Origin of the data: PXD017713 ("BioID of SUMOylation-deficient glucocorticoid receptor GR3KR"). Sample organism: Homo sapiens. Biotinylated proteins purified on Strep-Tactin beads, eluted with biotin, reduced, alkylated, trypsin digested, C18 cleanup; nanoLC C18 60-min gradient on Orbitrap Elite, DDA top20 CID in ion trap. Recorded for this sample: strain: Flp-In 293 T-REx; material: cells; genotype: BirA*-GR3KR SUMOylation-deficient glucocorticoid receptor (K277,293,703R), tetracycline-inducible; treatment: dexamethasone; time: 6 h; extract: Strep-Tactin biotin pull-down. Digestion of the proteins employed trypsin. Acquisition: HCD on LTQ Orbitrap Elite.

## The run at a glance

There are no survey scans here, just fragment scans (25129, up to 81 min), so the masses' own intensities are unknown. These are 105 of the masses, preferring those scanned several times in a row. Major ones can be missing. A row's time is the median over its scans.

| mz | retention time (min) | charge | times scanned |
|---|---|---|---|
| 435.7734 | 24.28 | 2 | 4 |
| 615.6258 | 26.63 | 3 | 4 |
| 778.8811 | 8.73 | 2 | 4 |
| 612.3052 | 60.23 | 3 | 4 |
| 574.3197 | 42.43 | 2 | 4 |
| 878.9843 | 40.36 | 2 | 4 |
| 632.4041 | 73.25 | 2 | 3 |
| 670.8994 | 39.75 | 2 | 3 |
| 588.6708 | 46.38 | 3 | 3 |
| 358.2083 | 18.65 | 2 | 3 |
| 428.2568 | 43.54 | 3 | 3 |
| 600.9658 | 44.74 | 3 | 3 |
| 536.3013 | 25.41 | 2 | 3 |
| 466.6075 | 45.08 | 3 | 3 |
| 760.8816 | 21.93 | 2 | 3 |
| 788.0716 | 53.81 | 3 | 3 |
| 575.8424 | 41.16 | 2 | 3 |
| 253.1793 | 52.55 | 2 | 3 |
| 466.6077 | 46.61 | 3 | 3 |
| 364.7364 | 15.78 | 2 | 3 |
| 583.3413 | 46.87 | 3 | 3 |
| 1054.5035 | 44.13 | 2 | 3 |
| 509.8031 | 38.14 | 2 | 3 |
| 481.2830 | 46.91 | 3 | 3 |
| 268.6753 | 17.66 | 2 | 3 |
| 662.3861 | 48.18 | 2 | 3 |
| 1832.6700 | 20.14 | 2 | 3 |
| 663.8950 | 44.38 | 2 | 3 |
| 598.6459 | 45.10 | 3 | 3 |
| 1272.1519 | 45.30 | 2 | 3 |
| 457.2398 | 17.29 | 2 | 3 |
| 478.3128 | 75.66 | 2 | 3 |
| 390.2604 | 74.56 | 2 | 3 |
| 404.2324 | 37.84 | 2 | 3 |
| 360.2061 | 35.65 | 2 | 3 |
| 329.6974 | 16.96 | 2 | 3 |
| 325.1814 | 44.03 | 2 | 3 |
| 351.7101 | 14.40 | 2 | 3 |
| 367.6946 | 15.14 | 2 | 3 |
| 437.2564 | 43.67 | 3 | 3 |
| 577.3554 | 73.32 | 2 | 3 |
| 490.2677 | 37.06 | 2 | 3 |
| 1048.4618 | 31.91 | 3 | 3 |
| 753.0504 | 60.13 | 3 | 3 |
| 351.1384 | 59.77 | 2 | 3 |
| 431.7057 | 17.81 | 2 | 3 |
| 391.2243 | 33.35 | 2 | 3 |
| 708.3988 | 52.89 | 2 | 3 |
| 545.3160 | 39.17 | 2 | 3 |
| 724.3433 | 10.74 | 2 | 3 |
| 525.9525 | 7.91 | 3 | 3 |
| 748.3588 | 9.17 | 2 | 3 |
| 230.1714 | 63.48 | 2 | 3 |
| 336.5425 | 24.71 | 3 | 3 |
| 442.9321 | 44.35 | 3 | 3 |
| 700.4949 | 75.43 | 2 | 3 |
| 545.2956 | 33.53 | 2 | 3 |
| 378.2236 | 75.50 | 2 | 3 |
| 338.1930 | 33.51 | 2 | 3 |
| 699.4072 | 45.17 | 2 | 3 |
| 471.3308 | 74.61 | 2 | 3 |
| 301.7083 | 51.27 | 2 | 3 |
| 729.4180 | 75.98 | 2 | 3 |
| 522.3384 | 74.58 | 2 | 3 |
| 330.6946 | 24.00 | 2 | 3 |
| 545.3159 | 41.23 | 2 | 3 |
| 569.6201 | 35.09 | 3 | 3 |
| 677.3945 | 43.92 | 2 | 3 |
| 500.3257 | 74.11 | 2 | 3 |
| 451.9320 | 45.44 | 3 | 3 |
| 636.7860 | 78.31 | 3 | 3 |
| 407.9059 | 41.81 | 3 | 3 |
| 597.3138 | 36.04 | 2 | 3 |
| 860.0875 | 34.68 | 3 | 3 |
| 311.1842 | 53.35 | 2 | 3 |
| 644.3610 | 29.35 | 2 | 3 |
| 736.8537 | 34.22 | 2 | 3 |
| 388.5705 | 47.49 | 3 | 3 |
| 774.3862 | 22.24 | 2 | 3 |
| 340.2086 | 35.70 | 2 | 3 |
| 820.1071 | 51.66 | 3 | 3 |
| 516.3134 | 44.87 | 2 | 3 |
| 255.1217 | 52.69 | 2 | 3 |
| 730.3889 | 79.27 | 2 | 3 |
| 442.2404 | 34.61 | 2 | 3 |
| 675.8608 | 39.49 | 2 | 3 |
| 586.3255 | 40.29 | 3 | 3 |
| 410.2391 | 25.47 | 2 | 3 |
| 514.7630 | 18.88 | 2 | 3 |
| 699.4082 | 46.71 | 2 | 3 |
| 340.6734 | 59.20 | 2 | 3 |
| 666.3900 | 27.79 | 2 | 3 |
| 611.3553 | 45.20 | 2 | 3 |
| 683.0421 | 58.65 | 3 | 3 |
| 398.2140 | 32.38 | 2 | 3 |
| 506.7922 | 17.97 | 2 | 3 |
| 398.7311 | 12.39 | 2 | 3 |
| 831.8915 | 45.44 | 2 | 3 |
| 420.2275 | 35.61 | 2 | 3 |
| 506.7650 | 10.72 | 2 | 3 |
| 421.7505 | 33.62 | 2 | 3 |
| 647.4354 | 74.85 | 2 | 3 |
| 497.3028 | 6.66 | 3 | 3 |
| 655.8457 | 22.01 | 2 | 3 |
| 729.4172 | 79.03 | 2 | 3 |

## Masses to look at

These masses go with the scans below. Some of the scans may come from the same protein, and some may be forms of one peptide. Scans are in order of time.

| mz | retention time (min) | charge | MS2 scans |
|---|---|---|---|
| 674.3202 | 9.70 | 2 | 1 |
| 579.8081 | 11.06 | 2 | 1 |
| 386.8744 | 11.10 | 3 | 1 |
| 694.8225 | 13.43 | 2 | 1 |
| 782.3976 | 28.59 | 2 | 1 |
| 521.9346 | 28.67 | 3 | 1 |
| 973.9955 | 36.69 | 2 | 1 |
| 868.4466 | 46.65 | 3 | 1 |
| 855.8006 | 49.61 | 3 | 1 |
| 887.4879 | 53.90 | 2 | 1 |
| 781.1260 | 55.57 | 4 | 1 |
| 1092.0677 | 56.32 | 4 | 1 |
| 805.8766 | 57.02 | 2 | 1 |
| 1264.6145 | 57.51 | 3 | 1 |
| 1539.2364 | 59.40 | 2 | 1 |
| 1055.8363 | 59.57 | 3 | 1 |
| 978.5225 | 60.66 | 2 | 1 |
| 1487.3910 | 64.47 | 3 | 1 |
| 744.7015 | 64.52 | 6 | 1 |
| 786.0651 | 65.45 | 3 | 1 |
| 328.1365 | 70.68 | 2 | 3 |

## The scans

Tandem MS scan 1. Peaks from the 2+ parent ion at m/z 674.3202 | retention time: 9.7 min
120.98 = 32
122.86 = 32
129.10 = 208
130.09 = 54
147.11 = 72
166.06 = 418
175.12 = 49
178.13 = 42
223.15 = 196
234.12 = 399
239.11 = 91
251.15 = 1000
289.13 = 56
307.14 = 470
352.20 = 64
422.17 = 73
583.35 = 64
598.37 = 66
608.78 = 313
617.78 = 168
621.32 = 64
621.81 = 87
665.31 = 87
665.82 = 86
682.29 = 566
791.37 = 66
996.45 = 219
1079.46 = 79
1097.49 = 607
Potential peptides: {"IHTGEKPYDC[+57.0215]K": "99%"}
Identified fragments: b2 251.15 | y9 1097.49 | y5 682.29 | y2 307.14 | y10-H2O++ 608.78 | y8 996.45 | y1-H2O 129.10 | a2 223.15 | y10++ 617.78 | internal HT 239.11 | precursor-H2O++ 665.31 | y3 422.17 | y1 147.11 | b3 352.20 | y2-H2O 289.13 | y1-NH3 130.09

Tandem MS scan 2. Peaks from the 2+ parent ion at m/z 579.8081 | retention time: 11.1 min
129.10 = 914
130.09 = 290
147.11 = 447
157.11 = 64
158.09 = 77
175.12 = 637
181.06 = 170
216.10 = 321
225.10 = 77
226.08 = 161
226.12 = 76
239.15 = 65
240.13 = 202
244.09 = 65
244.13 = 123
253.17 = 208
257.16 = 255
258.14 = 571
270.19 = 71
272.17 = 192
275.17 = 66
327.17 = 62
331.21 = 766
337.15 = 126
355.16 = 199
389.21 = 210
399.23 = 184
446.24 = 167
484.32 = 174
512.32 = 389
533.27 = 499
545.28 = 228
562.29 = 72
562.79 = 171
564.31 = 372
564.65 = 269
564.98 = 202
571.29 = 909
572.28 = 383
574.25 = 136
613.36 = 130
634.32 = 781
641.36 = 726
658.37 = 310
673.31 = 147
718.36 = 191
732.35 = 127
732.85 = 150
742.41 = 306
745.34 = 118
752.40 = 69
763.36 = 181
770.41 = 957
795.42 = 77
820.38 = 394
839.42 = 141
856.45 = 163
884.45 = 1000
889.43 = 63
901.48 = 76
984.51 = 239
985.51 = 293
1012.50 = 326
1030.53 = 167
Potential peptides: {"LREIEENQK": "99%"}
Identified fragments: b7 884.45 | b6 770.41 | y1-H2O 129.10 | precursor-NH3++ 571.29 | b5 641.36 | y2-NH3 258.14 | y1 147.11 | b4 512.32 | b8 1012.50 | a8 13C 985.51 | y1-NH3 130.09 | y2-H2O 257.16 | a8 984.51 | y3 389.21 | b2-NH3 253.17 | b3 399.23 | a4 484.32 | a7 856.45 | a5 613.36 | b2 270.19 | y2 275.17 | y7 889.43

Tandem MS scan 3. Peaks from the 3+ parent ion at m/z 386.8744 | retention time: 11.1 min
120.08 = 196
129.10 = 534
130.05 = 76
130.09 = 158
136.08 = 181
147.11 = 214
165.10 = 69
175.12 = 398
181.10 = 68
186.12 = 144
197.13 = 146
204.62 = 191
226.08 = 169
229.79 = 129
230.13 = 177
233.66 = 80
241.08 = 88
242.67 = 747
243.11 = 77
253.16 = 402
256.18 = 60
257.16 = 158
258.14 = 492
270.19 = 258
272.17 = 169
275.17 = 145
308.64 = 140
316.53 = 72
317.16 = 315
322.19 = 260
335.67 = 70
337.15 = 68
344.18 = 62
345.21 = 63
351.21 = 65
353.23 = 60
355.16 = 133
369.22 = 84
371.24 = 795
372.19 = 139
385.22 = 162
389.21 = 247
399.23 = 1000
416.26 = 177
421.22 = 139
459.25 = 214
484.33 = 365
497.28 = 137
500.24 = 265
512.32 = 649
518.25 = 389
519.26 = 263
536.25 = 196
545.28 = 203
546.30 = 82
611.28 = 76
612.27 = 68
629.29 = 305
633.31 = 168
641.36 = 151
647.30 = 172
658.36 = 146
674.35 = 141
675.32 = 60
The same neutral mass as scan 2, in a different charge state and at about the same time. The peaks in common include that scan's b2, b3, b4, b5, y1, y2 and y3.
Potential peptides: {"LREIEENQK": "99%"}
Identified fragments: b3 399.23 | a3 371.24 | b4 512.32 | y1-H2O 129.10 | y2-NH3 258.14 | b2-NH3 253.16 | y4 518.25 | a4 484.33 | y5-H2O 629.29 | y4-H2O 500.24 | b2 270.19 | y3 389.21 | y1 147.11 | y5 647.30 | y1-NH3 130.09 | y2-H2O 257.16 | b5 641.36 | y2 275.17 | y3-NH3 372.19 | internal NQ 243.11

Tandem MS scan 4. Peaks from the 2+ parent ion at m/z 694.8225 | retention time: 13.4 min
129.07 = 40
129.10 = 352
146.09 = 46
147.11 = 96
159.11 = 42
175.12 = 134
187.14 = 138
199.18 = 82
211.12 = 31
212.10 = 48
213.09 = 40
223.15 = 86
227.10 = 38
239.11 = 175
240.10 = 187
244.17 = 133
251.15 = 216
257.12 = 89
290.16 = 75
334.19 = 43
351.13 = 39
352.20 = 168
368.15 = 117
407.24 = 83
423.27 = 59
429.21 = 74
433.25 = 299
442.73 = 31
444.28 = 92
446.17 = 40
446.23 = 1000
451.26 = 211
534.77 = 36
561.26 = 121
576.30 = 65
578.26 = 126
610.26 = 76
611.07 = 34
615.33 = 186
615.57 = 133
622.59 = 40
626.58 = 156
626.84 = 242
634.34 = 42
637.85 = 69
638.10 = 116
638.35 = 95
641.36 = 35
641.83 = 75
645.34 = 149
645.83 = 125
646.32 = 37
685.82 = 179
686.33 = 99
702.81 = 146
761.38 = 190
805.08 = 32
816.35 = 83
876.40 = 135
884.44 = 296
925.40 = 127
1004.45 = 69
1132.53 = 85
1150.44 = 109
Potential peptides: {"QQQQDSIDPSSR": "99%"}
Identified fragments: y4 446.23 | y7 761.38 | b2-NH3 240.10 | precursor-H2O++ 685.82 | b2-H2O 239.11 | y8 876.40 | y1 175.12 | b8-H2O 925.40 | y5 561.26 | b3-NH3 368.15 | b2 257.12 | b5-H2O 610.26 | y4-NH3 429.21 | y9 1004.45

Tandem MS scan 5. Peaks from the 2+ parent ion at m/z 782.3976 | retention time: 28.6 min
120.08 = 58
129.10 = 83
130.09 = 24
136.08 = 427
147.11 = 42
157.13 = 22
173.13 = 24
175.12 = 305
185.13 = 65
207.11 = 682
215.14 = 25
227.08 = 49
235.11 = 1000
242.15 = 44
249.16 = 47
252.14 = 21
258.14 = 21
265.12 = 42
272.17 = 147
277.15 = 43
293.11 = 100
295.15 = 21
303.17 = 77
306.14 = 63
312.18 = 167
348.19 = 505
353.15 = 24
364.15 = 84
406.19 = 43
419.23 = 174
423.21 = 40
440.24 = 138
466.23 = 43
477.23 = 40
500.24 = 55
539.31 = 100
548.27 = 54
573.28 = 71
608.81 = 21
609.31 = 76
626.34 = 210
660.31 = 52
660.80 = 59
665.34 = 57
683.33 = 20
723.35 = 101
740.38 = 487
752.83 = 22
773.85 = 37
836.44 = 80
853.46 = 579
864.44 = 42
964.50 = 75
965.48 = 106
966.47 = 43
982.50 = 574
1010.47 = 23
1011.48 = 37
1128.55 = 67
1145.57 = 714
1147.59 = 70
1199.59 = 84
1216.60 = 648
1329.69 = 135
Potential peptides: {"AYIAYELNSVQHR": "99%"}
Identified fragments: b2 235.11 | y9 1145.57 | a2 207.11 | y10 1216.60 | y7 853.46 | y8 982.50 | b3 348.19 | y6 740.38 | imm(Y) 136.08 | y1 175.12 | y5 626.34 | b4 419.23 | y2 312.18 | y3 440.24 | y11 1329.69 | y8-NH3 965.48 | y6-NH3 723.35 | internal YE 293.11 | y4 539.31 | internal AYE 364.15 | y10-NH3 1199.59 | y7-NH3 836.44 | y5-NH3 609.31 | y8-H2O 964.50 | y9++ 573.28 | y9-NH3 1128.55 | internal IA 185.13 | y11++ 665.34 | internal YI-CO 249.16 | internal YI 277.15 | internal YE-CO 265.12 | y3-NH3 423.21 | internal IAYE 477.23 | internal IA-CO 157.13 | y10++ 608.81 | y2-NH3 295.15

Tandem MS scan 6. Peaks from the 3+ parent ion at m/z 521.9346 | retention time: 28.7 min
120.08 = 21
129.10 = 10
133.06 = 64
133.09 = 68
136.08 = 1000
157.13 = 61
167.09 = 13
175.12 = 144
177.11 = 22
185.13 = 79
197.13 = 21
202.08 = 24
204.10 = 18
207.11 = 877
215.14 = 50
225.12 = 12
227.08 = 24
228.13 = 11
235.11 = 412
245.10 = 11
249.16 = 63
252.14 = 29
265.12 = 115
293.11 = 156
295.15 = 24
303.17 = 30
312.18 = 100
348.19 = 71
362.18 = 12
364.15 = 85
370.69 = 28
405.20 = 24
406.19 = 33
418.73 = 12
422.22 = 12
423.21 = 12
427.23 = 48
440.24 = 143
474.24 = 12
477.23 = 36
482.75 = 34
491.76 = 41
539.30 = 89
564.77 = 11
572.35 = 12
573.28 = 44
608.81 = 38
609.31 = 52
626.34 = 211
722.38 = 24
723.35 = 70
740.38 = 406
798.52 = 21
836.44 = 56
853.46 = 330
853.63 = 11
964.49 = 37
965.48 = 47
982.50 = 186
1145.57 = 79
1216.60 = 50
Same neutral mass as scan 5, at another charge and at about the same time. Shared peaks include scan 5's y5, y6, y7, y8, y9, y9++, y10 and y10++.
Potential peptides: {"AYIAYELNSVQHR": "99%"}
Identified fragments: imm(Y) 136.08 | a2 207.11 | b2 235.11 | y6 740.38 | y7 853.46 | y5 626.34 | y8 982.50 | internal YE 293.11 | y1 175.12 | y3 440.24 | internal YE-CO 265.12 | y2 312.18 | y4 539.30 | internal AYE 364.15 | y9 1145.57 | internal IA 185.13 | b3 348.19 | y6-NH3 723.35 | internal IA-CO 157.13 | y7-NH3 836.44 | y5-NH3 609.31 | y10 1216.60 | y7++ 427.23 | y8-NH3 965.48 | y9++ 573.28 | y8++ 491.76 | y10++ 608.81 | y8-H2O 964.49 | internal IAYE 477.23 | y8-H2O++ 482.75 | internal YEL 406.19 | y6++ 370.69 | internal NS 202.08 | y2-NH3 295.15 | y3-NH3 423.21 | y6-NH3++ 362.18 | y7-NH3++ 418.73 | y3-H2O 422.22 | internal LN 228.13 | y9-NH3++ 564.77

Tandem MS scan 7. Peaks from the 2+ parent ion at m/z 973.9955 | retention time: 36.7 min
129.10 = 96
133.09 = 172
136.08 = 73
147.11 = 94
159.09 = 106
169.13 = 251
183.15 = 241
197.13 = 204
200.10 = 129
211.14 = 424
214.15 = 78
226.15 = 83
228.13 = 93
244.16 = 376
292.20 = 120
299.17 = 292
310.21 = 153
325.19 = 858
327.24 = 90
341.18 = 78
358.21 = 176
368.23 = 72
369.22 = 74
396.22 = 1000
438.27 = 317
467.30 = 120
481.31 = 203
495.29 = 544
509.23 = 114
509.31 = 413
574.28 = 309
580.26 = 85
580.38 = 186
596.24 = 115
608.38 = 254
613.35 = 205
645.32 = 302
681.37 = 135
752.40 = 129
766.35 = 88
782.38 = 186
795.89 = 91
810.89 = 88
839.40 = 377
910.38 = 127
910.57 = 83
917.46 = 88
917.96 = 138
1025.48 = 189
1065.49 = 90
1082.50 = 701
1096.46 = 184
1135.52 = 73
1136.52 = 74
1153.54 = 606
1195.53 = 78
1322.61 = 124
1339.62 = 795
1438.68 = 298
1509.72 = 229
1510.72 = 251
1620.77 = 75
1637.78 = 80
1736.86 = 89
Potential peptides: {"IPVQAVWAGWGHASENPK": "99%"}
Identified fragments: internal PVQA 396.22 | internal PVQ 325.19 | y12 1339.62 | y10 1082.50 | y11 1153.54 | internal PVQAV 495.29 | b2 211.14 | b5 509.31 | y8 839.40 | y2 244.16 | b4 438.27 | y5 574.28 | y6 645.32 | y13 1438.68 | internal VQA 299.17 | b6 608.38 | internal PV-CO 169.13 | y14 13C 1510.72 | a2 183.15 | y14 1509.72 | internal PV 197.13 | a5 481.31 | y9 1025.48 | y7 782.38 | a6 580.38 | y3 358.21 | b3 310.21 | y17++ 13C 917.96 | internal PVQAVW 681.37 | internal QA 200.10 | b3-H2O 292.20 | imm(W) 159.09 | y1-H2O 129.10 | y1 147.11 | internal VQ 228.13 | y16 1736.86 | y17++ 917.46 | y2-H2O 226.15 | y15 1637.78 | y3-NH3 341.18 | y15-NH3 1620.77 | y11-NH3 1136.52 | y11-H2O 1135.52

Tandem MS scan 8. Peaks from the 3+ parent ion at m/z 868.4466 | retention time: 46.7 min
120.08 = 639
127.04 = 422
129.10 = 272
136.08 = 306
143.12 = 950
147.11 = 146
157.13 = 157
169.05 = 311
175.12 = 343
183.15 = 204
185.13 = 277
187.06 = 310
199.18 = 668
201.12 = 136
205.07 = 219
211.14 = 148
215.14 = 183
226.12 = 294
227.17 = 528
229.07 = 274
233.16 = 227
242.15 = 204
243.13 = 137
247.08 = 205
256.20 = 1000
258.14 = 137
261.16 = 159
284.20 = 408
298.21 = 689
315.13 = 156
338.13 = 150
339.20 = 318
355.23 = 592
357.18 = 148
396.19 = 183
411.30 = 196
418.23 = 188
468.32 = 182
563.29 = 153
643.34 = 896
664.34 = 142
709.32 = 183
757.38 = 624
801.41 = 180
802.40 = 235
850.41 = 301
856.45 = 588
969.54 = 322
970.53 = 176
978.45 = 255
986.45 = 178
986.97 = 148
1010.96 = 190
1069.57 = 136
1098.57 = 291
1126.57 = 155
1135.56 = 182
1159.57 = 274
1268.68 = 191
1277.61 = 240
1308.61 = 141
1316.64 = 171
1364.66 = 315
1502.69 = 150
Potential peptides: {"SSGTASSVAFTPLQGLEIVNPQAAEK picked at isotope +1": "90%"}
Identified fragments: y6 643.34 | imm(F) 120.08 | y7 757.38 | y8 856.45 | y9 969.54 | internal PLQ 339.20 | y10 1098.57 | y1-H2O 129.10 | b11-H2O 978.45 | y12 1268.68 | y4 418.23 | b14-H2O 1316.64 | b4-H2O 315.13 | y1 147.11 | y2-H2O 258.14

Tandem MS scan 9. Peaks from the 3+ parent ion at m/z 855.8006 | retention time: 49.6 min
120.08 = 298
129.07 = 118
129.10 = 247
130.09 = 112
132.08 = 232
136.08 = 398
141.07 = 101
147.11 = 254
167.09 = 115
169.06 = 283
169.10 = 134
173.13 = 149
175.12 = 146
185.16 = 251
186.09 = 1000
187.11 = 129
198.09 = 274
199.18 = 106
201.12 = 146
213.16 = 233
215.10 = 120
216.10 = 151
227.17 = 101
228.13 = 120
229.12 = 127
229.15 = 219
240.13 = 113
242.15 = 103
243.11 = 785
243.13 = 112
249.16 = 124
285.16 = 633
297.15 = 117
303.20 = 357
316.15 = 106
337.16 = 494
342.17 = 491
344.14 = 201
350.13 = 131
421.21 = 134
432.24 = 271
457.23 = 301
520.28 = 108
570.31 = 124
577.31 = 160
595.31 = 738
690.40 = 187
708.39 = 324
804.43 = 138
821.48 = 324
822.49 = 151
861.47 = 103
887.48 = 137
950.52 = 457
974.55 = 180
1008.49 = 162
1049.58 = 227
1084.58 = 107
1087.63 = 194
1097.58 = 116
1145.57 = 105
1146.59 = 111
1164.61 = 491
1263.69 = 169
Potential peptides: {"GQVLPAH[+57.0215]TLLNTVDVELIYEGVK": "65%", "something unlisted": "35%"}
Identified fragments: b2 186.09 | y5 595.31 | b3 285.16 | y10 1164.61 | y8 950.52 | imm(Y) 136.08 | y3 303.20 | y7 821.48 | y6 708.39 | internal DVEL 457.23 | b2-NH3 169.06 | internal NT-H2O 198.09 | y4 432.24 | y1 147.11 | internal VL-CO 185.16 | y1-H2O 129.10 | internal VL 213.16 | y9 1049.58 | y2-NH3 229.15 | internal DVE 344.14 | b10 1087.63 | internal PAH[+57.0215]TLL 690.40 | b9 974.55 | y11 1263.69 | internal PAH[+57.0215]TL 577.31 | internal NT 216.10 | internal TV-CO 173.13 | internal TV 201.12 | internal PA 169.10 | internal YEG 350.13 | internal VD-CO 187.11 | internal VE 229.12 | internal QV 228.13 | internal VD 215.10 | y1-NH3 130.09 | internal EL 243.13 | y19++ 1084.58 | internal LL-CO 199.18 | internal TVD 316.15 | b8 861.47 | internal LL 227.17

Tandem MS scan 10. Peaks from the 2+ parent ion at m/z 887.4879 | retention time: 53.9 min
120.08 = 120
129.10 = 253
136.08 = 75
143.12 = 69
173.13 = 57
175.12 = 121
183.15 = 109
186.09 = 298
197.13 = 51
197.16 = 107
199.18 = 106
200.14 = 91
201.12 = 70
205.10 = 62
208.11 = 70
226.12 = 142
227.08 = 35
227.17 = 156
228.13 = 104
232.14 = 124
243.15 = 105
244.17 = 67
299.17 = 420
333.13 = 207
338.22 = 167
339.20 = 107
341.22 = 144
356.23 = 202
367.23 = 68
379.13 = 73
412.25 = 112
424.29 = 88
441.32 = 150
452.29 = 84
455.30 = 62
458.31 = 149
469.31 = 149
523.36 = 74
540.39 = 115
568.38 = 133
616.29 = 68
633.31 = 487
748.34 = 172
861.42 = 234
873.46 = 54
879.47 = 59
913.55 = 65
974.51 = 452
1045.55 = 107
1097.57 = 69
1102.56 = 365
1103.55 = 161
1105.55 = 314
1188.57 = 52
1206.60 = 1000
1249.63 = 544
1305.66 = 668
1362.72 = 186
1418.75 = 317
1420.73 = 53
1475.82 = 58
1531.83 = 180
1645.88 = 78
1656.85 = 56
Potential peptides: {"KNLLVTMLIDQLC[+57.0215]GR": "99%"}
Identified fragments: y10 1206.60 | y11 1305.66 | y5 633.31 | y8 974.51 | y12 1418.75 | y9 1105.55 | y7 861.42 | b3 356.23 | y13 1531.83 | y6 748.34 | b3-H2O 338.22 | internal LL 227.17 | a4 441.32 | b4 469.31 | internal NLL 341.22 | b2-NH3 226.12 | b5 568.38 | y2 232.14 | y1 175.12 | a5 540.39 | b3-NH3 339.20 | internal LL-CO 199.18 | b2 243.15 | internal NL 228.13 | internal NL-CO 200.14 | b4-NH3 452.29 | y14 1645.88 | internal VT 201.12 | y5-NH3 616.29 | b8 913.55 | internal VT-CO 173.13 | y10-H2O 1188.57

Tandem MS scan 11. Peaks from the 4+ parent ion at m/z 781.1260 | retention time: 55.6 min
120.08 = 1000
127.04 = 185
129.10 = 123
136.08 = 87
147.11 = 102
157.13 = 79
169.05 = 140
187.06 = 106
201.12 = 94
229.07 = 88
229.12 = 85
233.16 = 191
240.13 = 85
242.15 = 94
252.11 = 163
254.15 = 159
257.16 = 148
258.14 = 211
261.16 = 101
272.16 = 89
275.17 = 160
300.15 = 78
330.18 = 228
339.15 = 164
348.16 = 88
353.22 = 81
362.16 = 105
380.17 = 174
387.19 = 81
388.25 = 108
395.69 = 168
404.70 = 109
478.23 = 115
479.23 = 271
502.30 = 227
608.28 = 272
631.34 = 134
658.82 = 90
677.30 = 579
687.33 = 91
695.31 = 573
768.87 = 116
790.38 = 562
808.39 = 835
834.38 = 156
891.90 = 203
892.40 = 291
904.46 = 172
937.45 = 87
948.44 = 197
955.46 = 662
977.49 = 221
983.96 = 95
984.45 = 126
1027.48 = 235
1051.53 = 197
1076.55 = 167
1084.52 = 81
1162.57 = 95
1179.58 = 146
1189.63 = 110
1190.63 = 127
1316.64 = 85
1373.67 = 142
Potential peptides: {"HNQVESIFLSAIDMYGHQFC[+57.0215]IENLQK": "99%"}
Identified fragments: imm(F) 120.08 | b7 808.39 | b8 955.46 | b6-H2O 677.30 | b6 695.31 | b7-H2O 790.38 | y14++ 13C 892.40 | b5 608.28 | b4 479.23 | y17++ 1027.48 | y4 502.30 | y2-NH3 258.14 | y14++ 891.90 | y15++ 948.44 | y8 1051.53 | internal IF-CO 233.16 | b3 380.17 | y7 904.46 | b7-H2O++ 395.69 | b6-H2O++ 339.15 | b2 252.11 | y2 275.17 | internal LSA-H2O 254.15 | y13++ 834.38 | y2-H2O 257.16 | y9 1179.58 | y11 1373.67 | y5 631.34 | y16++ 13C 984.45 | y1-H2O 129.10 | y12++ 768.87 | b8++ 478.23 | b7++ 404.70 | y3 388.25 | b3-H2O 362.16 | y1 147.11 | internal IF 261.16 | y16++ 983.96 | internal SI 201.12 | internal LQ 242.15 | y11++ 687.33 | y10++ 658.82 | internal LSA 272.16 | b6++ 348.16 | imm(Y) 136.08 | b8-H2O 937.45 | internal VE 229.12 | y10 1316.64 | internal SAID 387.19 | internal AID 300.15

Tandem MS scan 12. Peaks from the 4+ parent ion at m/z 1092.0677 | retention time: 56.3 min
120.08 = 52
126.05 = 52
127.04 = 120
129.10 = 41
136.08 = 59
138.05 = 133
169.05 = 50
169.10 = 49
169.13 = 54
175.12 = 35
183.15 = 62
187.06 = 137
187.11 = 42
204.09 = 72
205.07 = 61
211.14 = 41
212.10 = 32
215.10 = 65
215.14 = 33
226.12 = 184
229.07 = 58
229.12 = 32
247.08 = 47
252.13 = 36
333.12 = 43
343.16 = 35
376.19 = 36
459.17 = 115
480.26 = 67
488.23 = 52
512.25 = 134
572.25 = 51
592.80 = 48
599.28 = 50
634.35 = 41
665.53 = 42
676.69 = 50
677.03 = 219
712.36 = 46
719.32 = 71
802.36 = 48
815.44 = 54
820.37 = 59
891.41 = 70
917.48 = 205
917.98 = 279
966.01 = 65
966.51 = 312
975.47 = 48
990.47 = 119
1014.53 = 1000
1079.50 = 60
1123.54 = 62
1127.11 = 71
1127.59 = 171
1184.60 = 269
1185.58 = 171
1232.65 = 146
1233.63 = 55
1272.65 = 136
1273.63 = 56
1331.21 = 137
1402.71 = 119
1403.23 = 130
Potential peptides: {"DVEDLFTAVLSPANTQPTPLPQPPPPTQLLPIHNQDAFSR picked at isotope +3": "75%", "DVEDLFTAVLSPANTQPTPLPQ[+0.9840]PPPPTQLLPIHNQDAFSR picked at isotope +2": "10%", "something unlisted": "15%"}
A deamidated peptide is hard to tell from a heavier isotope of the unmodified one.
Identified fragments for the leading candidate: y18++ 1014.53 | y17++ 13C 966.51 | y16++ 13C 917.98 | y18+++ 13C 677.03 | y16++ 917.48 | internal QP 226.12 | y24++ 1331.21 | internal PANTQ 512.25 | b9 990.47 | b4 459.17 | b6 719.32 | b8 891.41 | y4 480.26 | b2 215.10 | y17++ 966.01 | internal PL-CO 183.15 | b7 820.37 | imm(F) 120.08 | b5 572.25 | y18+++ 676.69 | internal PA 169.10 | b7-H2O 802.36 | y10++ 592.80 | a2 187.11 | internal PTPLPQ 634.35 | internal PL 211.14 | y1 175.12 | internal VE 229.12

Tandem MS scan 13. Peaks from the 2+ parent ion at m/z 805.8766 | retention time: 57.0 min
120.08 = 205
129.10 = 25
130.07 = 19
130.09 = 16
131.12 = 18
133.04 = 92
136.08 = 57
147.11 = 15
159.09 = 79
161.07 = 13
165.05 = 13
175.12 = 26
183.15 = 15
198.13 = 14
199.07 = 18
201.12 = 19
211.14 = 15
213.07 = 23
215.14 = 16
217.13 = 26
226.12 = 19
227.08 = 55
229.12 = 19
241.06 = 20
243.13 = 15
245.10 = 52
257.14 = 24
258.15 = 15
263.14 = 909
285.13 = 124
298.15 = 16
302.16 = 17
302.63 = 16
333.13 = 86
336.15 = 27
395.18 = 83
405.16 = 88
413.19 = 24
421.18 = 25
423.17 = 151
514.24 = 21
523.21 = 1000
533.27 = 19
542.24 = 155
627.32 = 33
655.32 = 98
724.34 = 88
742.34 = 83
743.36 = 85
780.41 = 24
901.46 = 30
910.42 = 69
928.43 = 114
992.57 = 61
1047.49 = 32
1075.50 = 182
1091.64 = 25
Potential peptides: {"HFQEISWFLC[+57.0215]PF": "99%"}
Identified fragments: y2 263.14 | imm(F) 120.08 | b8 1075.50 | b4 542.24 | y3 423.17 | b2 285.13 | b7 928.43 | b5 655.32 | imm(C(cam)) 133.04 | b6-H2O 724.34 | y3-H2O 405.16 | b6 742.34 | b3-H2O 395.18 | imm(W) 159.09 | b7-H2O 910.42 | internal SWF 421.18 | b3 413.19 | a2 257.14 | a4 514.24 | internal IS 201.12 | internal EI-CO 215.14 | internal EI 243.13

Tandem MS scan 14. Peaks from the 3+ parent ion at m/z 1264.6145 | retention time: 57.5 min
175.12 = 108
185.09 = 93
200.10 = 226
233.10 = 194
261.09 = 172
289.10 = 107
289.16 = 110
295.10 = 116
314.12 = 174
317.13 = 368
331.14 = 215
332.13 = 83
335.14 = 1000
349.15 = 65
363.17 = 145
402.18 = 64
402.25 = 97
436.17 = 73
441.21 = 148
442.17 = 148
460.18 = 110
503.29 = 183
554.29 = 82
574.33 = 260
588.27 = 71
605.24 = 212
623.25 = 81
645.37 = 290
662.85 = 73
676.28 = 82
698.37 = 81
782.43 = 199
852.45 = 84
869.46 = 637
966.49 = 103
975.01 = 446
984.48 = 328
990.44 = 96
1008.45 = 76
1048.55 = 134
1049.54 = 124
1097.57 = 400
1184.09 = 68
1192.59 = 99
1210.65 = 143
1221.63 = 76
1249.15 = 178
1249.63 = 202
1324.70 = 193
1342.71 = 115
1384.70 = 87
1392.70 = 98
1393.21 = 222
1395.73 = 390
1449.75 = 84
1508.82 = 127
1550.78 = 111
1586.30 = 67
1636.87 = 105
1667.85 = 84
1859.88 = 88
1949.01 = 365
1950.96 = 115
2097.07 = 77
Potential peptides: {"EMAQYASNITSVLC[+57.0215]QFPSQQIANILDSHAATLNR": "99%"}
Identified fragments: y8 869.46 | y18++ 975.01 | y10 1097.57 | y13 1395.73 | y18 1949.01 | y9 984.48 | y6 645.37 | y5 574.33 | internal AQ 200.10 | y25++ 13C 1393.21 | internal MAQ 331.14 | b5-H2O 605.24 | y7 782.43 | a2 233.10 | y12 1324.70 | y4 503.29 | b3-H2O 314.12 | b2 261.09 | internal PSQQ 441.21 | internal AQY 363.17 | y11 1210.65 | y19++ 1048.55 | y14 1508.82 | b4 460.18 | y2 289.16 | y1 175.12 | internal C[+57.0215]Q 289.10 | y15 1636.87 | y21++ 1192.59 | y25++ 1392.70 | y3 402.25 | b9-H2O 990.44 | internal PS 185.09 | b3 332.13 | b6-H2O 676.28 | internal PSQQI 554.29 | y13++ 698.37 | b5 623.25 | b9 1008.45 | y12++ 662.85 | internal LC[+57.0215]Q 402.18

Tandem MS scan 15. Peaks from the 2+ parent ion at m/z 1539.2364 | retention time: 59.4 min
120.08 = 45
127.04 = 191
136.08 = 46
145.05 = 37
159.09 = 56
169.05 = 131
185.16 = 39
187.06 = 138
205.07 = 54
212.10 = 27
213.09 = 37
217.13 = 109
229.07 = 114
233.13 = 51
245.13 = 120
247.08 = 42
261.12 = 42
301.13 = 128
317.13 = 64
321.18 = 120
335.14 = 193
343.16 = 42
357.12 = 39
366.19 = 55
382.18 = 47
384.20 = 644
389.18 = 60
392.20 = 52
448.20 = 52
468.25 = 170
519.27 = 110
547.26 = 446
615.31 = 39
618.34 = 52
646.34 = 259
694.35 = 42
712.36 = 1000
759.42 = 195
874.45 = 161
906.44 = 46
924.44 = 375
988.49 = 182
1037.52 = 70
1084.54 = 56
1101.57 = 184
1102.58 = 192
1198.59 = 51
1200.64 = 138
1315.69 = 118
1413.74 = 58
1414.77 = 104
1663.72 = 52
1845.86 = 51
Potential peptides: {"VFHYVLDNLVNVMN[+0.9840]GYC[+57.0215]LPDPFFSSK picked at isotope +1": "85%", "VFHYVLDNLVNVMNGYC[+57.0215]LPDPFFSSK picked at isotope +2": "5%"}
A deamidated peptide is hard to tell from a heavier isotope of the unmodified one.
Identified fragments for the leading candidate: y6 712.36 | b3 384.20 | b4 547.26 | y8 924.44 | b5 646.34 | b6 759.42 | b9 13C 1102.58 | b9 1101.57 | b8 988.49 | y4 468.25 | b7 874.45 | b10 1200.64 | internal HY 301.13 | internal PF 245.13 | y3 321.18 | a4 519.27 | internal PF-CO 217.13 | y9 1037.52 | b12 1413.74 | b9-NH3 1084.54 | b3-H2O 366.19 | internal PFF 392.20 | internal FHY 448.20 | y14 1663.72 | a5 618.34 | imm(Y) 136.08 | y8-H2O 906.44 | imm(F) 120.08 | internal LDN 343.16 | y6-H2O 694.35 | y5 615.31 | internal PD 213.09

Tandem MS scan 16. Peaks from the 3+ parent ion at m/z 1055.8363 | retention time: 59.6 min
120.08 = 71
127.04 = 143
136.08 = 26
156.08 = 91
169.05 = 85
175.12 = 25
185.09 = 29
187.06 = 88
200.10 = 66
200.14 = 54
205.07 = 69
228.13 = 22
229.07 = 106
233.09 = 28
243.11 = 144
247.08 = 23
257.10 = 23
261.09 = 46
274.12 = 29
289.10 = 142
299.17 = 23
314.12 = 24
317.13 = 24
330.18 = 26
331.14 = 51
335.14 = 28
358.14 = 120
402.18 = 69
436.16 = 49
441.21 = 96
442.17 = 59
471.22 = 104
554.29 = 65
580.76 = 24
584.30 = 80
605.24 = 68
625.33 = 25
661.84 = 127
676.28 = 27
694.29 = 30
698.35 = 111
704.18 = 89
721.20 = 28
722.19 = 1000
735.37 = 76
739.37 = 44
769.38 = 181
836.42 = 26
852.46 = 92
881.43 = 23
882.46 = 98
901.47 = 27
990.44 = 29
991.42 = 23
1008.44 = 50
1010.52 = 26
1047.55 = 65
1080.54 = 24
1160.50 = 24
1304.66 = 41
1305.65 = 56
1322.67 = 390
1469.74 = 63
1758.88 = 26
Compared with scan 14, the neutral mass is about 626.33 Da lighter. The peaks in common include scan 14's b2 and b9. Shifted by that mass: that scan's y9 to 358.14 (y3 here), y11 to 584.30 (y5 here), y13 to 769.38 (y7 here), y14 to 882.46 (y8 here), y15 to 1010.52 (y9 here).
Potential peptides: {"EMAQYASNITSVLC[+57.0215]QFPSQQIANILDSH": "99%"}
Identified fragments: y12 1322.67 | y7 769.38 | y2 243.11 | internal C[+57.0215]Q 289.10 | y12++ 661.84 | y3 358.14 | y6 698.35 | y4 471.22 | y8 882.46 | internal PSQQ 441.21 | y1 156.08 | y5 584.30 | y13++ 735.37 | imm(F) 120.08 | internal LC[+57.0215]Q 402.18 | b5-H2O 605.24 | internal AQ 200.10 | internal PSQQI 554.29 | y13 1469.74 | b4-H2O 442.17 | y12-NH3 1305.65 | internal NI-CO 200.14 | internal MAQ 331.14 | b9 1008.44 | internal C[+57.0215]QF 436.16 | b2 261.09 | y12-H2O 1304.66 | b6 694.29 | internal LC[+57.0215] 274.12 | internal PS 185.09 | a2 233.09 | b6-H2O 676.28 | y9 1010.52 | imm(Y) 136.08 | internal PSQQIA 625.33 | b3-H2O 314.12 | b9-NH3 991.42 | internal IAN 299.17 | internal NI 228.13

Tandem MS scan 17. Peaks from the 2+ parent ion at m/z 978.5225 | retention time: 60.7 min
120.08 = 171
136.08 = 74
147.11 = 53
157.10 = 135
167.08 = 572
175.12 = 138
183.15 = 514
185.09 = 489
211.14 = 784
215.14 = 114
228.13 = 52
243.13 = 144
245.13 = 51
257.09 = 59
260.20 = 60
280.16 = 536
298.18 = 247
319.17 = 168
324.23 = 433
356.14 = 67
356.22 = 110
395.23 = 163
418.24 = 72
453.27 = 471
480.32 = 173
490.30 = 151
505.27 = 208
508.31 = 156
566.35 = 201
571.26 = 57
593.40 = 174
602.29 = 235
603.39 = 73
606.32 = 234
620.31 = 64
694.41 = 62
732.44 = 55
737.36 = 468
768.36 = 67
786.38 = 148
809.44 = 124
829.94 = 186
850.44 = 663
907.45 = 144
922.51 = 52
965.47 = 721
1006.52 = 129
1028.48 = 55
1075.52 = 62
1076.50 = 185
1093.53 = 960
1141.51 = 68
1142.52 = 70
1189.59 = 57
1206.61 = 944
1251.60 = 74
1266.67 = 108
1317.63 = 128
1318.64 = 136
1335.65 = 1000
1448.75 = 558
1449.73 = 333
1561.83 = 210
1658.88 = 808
Potential peptides: {"PSLPLLELQDIMTSVSGR": "99%"}
Identified fragments: y12 1335.65 | y10 1093.53 | y11 1206.61 | y15 1658.88 | internal LP 211.14 | y9 965.47 | y8 850.44 | b2-H2O 167.08 | y13 1448.75 | b3-H2O 280.16 | internal LP-CO 183.15 | b2 185.09 | internal PLLE 453.27 | y7 737.36 | internal LPL 324.23 | b3 298.18 | y6 606.32 | y14 1561.83 | y5 505.27 | internal PLLEL 566.35 | y15++ 829.94 | y10-NH3 1076.50 | a5 480.32 | y3 319.17 | b4 395.23 | b5 508.31 | b5-H2O 490.30 | internal LE 243.13 | y1 175.12 | y12-H2O 13C 1318.64 | a2 157.10 | y12-H2O 1317.63 | internal LE-CO 215.14 | internal LLE 356.22 | b6-H2O 603.39 | y4 418.24 | internal PLLELQ 694.41 | y10-H2O 1075.52 | y11-NH3 1189.59

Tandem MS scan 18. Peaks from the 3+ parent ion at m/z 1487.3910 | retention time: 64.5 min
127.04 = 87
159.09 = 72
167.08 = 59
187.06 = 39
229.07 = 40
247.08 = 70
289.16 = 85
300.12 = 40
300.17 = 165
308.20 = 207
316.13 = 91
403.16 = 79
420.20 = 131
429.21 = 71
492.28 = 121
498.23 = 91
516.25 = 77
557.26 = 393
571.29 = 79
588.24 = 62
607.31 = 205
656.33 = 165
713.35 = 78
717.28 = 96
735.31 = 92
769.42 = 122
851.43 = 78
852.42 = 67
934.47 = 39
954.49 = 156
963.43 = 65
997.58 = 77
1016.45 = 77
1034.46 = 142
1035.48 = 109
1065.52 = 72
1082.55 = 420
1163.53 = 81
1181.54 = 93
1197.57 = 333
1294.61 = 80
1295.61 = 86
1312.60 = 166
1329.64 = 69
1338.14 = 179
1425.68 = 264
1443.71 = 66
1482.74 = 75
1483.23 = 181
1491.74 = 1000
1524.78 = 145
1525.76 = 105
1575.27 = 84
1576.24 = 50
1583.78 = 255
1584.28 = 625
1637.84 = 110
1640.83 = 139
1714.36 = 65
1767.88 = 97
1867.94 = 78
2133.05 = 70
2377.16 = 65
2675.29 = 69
Potential peptides: {"LWESMSTQAFLPSPPLPSDMLTYTELVLDDQGQLVHMNR": "99%"}
Identified fragments: y26++ 1491.74 | y28++ 13C 1584.28 | y9 1082.55 | y4 557.26 | y10 1197.57 | y12 1425.68 | y28++ 1583.78 | internal PPL 308.20 | internal PPLPSD 607.31 | y26-NH3++ 1483.23 | y23++ 1338.14 | y11 1312.60 | b2 300.17 | y5 656.33 | y8 954.49 | b9 1034.46 | y3 420.20 | y6 769.42 | internal PSPPL 492.28 | y14 1637.84 | b16-H2O 1767.88 | b10 1181.54 | b4-H2O 498.23 | internal WE 316.13 | b11 13C 1295.61 | y2 289.16 | y28-NH3++ 1575.27 | b10-H2O 1163.53 | b11 1294.61 | y12++ 713.35 | y16 1867.94 | b9-H2O 1016.45 | b4 516.25 | y26-H2O++ 1482.74 | y9-NH3 1065.52 | imm(W) 159.09 | b3 429.21 | y23-NH3++ 1329.64 | y23 2675.29 | b8 963.43 | internal PSD 300.12 | y16++ 934.47

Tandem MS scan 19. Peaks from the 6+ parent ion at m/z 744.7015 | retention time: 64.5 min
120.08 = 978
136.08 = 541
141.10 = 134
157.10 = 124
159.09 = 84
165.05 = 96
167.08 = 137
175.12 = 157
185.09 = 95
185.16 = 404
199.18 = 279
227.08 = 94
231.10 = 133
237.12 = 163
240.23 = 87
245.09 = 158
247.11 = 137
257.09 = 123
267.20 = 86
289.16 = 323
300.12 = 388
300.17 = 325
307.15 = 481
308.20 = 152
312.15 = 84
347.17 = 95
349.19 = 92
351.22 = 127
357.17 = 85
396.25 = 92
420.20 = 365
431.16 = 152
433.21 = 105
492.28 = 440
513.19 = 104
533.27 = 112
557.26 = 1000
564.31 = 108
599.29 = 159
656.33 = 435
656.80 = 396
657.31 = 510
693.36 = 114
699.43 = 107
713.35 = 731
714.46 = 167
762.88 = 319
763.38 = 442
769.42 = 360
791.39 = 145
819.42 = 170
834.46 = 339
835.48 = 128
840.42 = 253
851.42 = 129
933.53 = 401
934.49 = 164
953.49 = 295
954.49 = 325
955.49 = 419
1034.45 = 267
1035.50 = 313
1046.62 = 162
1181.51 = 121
Potential peptides: {"LWESMSTQAFLPSPPLPSDMLTYTELVLDDQGQLVHMNR picked at isotope +3": "90%"}
Identified fragments: y4 557.26 | imm(F) 120.08 | y12++ 713.35 | imm(Y) 136.08 | y11++ 13C 657.31 | y13++ 13C 763.38 | internal PSPPL 492.28 | y5 656.33 | y8 13C 955.49 | y11++ 656.80 | internal PSD 300.12 | y3 420.20 | y6 769.42 | b2 300.17 | y8 954.49 | y2 289.16 | y13++ 762.88 | b9 1034.45 | y14++ 819.42 | y10++ 599.29 | y1 175.12 | internal PPL 308.20 | internal PSDM 431.16 | internal PS-H2O 167.08 | internal TE 231.10 | internal PS-CO 157.10 | b10 1181.51 | y9-NH3++ 533.27 | internal PS 185.09 | imm(W) 159.09

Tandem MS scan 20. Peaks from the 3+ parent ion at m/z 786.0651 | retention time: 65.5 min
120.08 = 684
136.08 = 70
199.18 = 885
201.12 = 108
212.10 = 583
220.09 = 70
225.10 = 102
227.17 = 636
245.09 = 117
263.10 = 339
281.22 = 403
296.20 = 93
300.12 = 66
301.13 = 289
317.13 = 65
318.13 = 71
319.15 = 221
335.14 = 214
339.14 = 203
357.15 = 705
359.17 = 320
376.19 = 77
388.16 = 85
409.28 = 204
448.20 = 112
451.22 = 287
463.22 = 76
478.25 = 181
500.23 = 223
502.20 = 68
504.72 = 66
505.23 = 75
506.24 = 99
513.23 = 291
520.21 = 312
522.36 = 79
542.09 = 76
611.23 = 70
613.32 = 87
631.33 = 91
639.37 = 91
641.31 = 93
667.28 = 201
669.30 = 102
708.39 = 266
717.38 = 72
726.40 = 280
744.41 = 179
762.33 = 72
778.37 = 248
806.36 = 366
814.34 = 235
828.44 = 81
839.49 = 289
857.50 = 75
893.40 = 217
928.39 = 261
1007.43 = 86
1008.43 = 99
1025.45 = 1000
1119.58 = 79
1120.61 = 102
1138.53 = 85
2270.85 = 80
Potential peptides: {"LILSETSIFDVLPNFFYHSN": "99%"}
Identified fragments: y8 1025.45 | a2 199.18 | y3 357.15 | imm(F) 120.08 | b2 227.17 | internal PN 212.10 | internal PNFFYH 806.36 | internal FD 263.10 | internal PNF 359.17 | y4 520.21 | y8++ 513.23 | b8-H2O 839.49 | internal YH 301.13 | b7-H2O 726.40 | y7 928.39 | y6 814.34 | b4-H2O 409.28 | y3-H2O 339.14 | y5 667.28 | b7 744.41 | internal FYH 448.20 | internal LS 201.12 | internal HS 225.10 | internal PNFFY 669.30 | internal PNFF 506.24 | y8-NH3 1008.43 | b6-H2O 639.37 | y8-H2O 1007.43 | internal YHS 388.16 | y9 1138.53 | b10 1119.58 | internal IFD 376.19 | internal SIFD 463.22 | b8 857.50 | imm(Y) 136.08 | y2 220.09 | y4-H2O 502.20 | y8-NH3++ 504.72

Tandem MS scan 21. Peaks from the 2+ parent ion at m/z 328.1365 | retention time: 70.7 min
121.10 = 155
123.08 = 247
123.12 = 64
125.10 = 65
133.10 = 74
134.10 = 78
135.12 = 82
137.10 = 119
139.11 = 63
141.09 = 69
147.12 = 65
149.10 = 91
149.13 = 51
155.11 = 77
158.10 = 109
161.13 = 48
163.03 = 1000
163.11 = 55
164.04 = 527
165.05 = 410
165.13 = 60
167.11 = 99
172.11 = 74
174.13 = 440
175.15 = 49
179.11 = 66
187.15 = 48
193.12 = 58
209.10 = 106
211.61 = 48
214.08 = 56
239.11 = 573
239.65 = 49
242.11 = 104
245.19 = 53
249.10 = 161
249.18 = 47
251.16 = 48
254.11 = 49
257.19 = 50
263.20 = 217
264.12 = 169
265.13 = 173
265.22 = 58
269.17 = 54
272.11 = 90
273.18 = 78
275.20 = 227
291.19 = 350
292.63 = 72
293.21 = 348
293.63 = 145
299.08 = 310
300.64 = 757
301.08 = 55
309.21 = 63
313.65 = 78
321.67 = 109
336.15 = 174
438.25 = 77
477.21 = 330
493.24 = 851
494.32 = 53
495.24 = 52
Potential peptides: none found

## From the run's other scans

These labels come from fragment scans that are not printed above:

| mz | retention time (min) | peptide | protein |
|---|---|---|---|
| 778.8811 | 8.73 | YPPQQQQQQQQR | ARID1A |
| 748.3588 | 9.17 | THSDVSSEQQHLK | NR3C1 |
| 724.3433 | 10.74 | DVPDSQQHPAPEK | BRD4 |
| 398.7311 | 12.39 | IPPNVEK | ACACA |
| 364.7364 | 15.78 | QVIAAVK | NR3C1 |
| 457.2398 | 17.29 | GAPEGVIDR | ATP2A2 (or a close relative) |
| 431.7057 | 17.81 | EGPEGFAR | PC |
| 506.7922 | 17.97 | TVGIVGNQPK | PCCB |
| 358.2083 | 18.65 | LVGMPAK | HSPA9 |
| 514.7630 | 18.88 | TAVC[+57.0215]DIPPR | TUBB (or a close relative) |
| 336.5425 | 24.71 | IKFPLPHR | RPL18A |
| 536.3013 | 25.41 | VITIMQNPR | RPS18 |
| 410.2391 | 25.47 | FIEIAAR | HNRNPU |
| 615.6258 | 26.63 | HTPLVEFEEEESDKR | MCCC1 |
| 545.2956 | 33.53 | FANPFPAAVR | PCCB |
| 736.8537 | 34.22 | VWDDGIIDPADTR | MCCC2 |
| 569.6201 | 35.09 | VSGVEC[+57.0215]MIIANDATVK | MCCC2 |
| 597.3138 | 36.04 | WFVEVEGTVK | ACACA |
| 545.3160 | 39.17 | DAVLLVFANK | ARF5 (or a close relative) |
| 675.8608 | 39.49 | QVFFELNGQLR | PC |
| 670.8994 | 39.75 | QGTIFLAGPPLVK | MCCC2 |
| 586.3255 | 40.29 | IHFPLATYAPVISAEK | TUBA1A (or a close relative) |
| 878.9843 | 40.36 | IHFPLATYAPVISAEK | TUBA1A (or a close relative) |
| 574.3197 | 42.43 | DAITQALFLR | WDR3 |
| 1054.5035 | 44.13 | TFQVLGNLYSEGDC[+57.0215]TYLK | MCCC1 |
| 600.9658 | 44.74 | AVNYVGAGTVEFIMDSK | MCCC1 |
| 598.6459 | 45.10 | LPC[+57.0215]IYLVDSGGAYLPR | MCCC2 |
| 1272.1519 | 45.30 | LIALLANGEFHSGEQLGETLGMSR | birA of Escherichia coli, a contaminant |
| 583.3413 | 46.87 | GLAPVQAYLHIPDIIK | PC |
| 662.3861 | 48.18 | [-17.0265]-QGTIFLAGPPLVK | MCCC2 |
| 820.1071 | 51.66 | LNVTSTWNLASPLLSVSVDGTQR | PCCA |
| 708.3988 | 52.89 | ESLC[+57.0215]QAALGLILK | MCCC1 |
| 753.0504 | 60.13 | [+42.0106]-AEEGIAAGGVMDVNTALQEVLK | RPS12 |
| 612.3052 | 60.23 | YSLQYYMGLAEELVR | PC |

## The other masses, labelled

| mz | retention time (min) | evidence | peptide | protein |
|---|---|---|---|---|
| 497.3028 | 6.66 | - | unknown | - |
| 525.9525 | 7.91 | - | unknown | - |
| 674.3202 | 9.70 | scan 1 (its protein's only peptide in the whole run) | IHTGEKPYDC[+57.0215]K | ZNF709 (or a close relative) (rests on one peptide) |
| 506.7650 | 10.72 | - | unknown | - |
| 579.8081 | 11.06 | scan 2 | LREIEENQK | SMC1A |
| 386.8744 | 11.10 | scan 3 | LREIEENQK | SMC1A |
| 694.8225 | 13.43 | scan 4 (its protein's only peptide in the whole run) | QQQQDSIDPSSR | KMT2C (rests on one peptide) |
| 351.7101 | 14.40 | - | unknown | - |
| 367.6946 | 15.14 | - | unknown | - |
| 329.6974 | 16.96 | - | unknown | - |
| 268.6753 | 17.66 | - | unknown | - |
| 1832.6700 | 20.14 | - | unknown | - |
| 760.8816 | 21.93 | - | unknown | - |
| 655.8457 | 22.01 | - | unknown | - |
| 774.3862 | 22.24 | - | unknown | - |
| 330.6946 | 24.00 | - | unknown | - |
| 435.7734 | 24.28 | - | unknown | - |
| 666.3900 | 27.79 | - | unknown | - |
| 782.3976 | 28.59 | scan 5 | AYIAYELNSVQHR | ACACA |
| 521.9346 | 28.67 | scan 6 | AYIAYELNSVQHR | ACACA |
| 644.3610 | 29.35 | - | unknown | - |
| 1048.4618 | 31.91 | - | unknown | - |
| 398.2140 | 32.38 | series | likely a PEG-type polymer or detergent, in a series with steps of C2H4O | - |
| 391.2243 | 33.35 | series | likely a PEG-type polymer or detergent, in a series with steps of C2H4O | - |
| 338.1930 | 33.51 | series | likely a PEG-type polymer or detergent, in a series with steps of C2H4O | - |
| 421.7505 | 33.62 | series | likely a PEG-type polymer or detergent, in a series with steps of C2H4O | - |
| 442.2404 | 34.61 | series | likely a PEG-type polymer or detergent, in a series with steps of C2H4O | - |
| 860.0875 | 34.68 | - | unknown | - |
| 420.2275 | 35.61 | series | likely a PEG-type polymer or detergent, in a series with steps of C2H4O | - |
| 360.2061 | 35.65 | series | likely a PEG-type polymer or detergent, in a series with steps of C2H4O | - |
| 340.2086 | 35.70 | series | likely a PEG-type polymer or detergent, in a series with steps of C2H4O | - |
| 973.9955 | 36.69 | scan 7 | IPVQAVWAGWGHASENPK | ACACA (or a close relative) |
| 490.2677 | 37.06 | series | likely a PEG-type polymer or detergent, in a series with steps of C2H4O | - |
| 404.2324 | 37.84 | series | likely a PEG-type polymer or detergent, in a series with steps of C2H4O | - |
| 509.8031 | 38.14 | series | likely a PEG-type polymer or detergent, in a series with steps of C2H4O | - |
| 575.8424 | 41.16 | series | likely a PEG-type polymer or detergent, in a series with steps of C2H4O | - |
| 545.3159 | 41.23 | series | likely a PEG-type polymer or detergent, in a series with steps of C2H4O | - |
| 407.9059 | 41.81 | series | likely a PEG-type polymer or detergent, in a series with steps of C2H4O | - |
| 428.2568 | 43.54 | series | likely a PEG-type polymer or detergent, in a series with steps of C2H4O | - |
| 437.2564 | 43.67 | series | likely a PEG-type polymer or detergent, in a series with steps of C2H4O | - |
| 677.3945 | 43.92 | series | likely a PEG-type polymer or detergent, in a series with steps of C2H4O | - |
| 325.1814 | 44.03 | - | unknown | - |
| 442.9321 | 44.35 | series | likely a PEG-type polymer or detergent, in a series with steps of C2H4O | - |
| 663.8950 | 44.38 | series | likely a PEG-type polymer or detergent, in a series with steps of C2H4O | - |
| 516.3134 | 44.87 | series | likely a PEG-type polymer or detergent, in a series with steps of C2H4O | - |
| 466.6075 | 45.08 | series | likely a PEG-type polymer or detergent, in a series with steps of C2H4O | - |
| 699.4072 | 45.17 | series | likely a PEG-type polymer or detergent, in a series with steps of C2H4O | - |
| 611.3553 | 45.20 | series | likely a PEG-type polymer or detergent, in a series with steps of C2H4O | - |
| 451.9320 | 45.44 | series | likely a PEG-type polymer or detergent, in a series with steps of C2H4O | - |
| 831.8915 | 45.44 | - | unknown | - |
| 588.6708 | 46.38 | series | likely a PEG-type polymer or detergent, in a series with steps of C2H4O | - |
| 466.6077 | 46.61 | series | likely a PEG-type polymer or detergent, in a series with steps of C2H4O | - |
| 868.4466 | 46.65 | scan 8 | SSGTASSVAFTPLQGLEIVNPQAAEK picked at isotope +1 | PRPF31 |
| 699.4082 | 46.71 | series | likely a PEG-type polymer or detergent, in a series with steps of C2H4O | - |
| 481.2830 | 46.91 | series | likely a PEG-type polymer or detergent, in a series with steps of C2H4O | - |
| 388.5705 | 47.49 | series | likely a PEG-type polymer or detergent, in a series with steps of C2H4O | - |
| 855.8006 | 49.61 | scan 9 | GQVLPAH[+57.0215]TLLNTVDVELIYEGVK (uncertain) | ACACA, if the peptide is right |
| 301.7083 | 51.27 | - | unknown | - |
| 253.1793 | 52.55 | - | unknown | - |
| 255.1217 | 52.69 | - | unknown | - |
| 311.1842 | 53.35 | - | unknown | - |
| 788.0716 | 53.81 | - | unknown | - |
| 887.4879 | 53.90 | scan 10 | KNLLVTMLIDQLC[+57.0215]GR | ACACA |
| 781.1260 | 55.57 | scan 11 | HNQVESIFLSAIDMYGHQFC[+57.0215]IENLQK | ACACA |
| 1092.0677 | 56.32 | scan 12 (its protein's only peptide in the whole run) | DVEDLFTAVLSPANTQPTPLPQPPPPTQLLPIHNQDAFSR picked at isotope +3 (uncertain) | KMT2C (rests on one peptide) |
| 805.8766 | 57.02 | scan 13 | HFQEISWFLC[+57.0215]PF | RPL7L1 |
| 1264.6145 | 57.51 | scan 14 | EMAQYASNITSVLC[+57.0215]QFPSQQIANILDSHAATLNR | ACACA |
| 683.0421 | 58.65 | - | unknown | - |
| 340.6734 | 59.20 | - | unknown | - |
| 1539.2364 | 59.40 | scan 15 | VFHYVLDNLVNVMN[+0.9840]GYC[+57.0215]LPDPFFSSK picked at isotope +1 | ACACA |
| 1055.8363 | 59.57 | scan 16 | EMAQYASNITSVLC[+57.0215]QFPSQQIANILDSH | ACACA |
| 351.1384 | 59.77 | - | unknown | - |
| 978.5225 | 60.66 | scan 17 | PSLPLLELQDIMTSVSGR | ACACA |
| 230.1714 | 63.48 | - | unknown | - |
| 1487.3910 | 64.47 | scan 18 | LWESMSTQAFLPSPPLPSDMLTYTELVLDDQGQLVHMNR | ACACA |
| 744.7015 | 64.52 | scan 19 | LWESMSTQAFLPSPPLPSDMLTYTELVLDDQGQLVHMNR picked at isotope +3 | ACACA |
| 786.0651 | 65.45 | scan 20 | LILSETSIFDVLPNFFYHSN | ACACA |
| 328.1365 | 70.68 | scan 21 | unknown | - |
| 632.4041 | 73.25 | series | likely a PEG-type polymer or detergent, in a series with steps of C2H4O | - |
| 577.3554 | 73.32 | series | likely a PEG-type polymer or detergent, in a series with steps of C2H4O | - |
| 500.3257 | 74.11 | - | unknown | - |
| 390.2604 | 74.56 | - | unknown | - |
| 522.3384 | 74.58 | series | likely a PEG-type polymer or detergent, in a series with steps of C2H4O | - |
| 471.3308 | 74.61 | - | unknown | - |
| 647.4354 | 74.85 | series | likely a PEG-type polymer or detergent, in a series with steps of C2H4O | - |
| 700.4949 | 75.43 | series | likely a PEG-type polymer or detergent, in a series with steps of C2H4O | - |
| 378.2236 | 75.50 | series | likely a PEG-type polymer or detergent, in a series with steps of C2H4O | - |
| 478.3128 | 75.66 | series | likely a PEG-type polymer or detergent, in a series with steps of C2H4O | - |
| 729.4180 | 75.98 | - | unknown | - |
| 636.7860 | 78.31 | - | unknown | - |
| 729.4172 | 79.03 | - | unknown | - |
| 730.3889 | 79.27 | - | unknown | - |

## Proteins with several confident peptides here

- Scans 4 and 12: 2 peptides of Histone-lysine N-methyltransferase 2C (KMT2C, Q8NEZ4). These scans cover residues 1519-1558 and 1719-1730 of its 4911 residues.
- Scans 5, 6, 7, 10, 11, 14, 15, 16, 17, 18, 19 and 20: 10 peptides of Acetyl-CoA carboxylase 1 (ACACA, Q13085). These scans cover residues 200-217, 852-877, 892-909, 921-954, 1037-1051, 1097-1142, 1157-1169 and 1612-1650 of its 2346 residues. 1 of the peptides could also come from a close relative. Scan 9 may belong here too.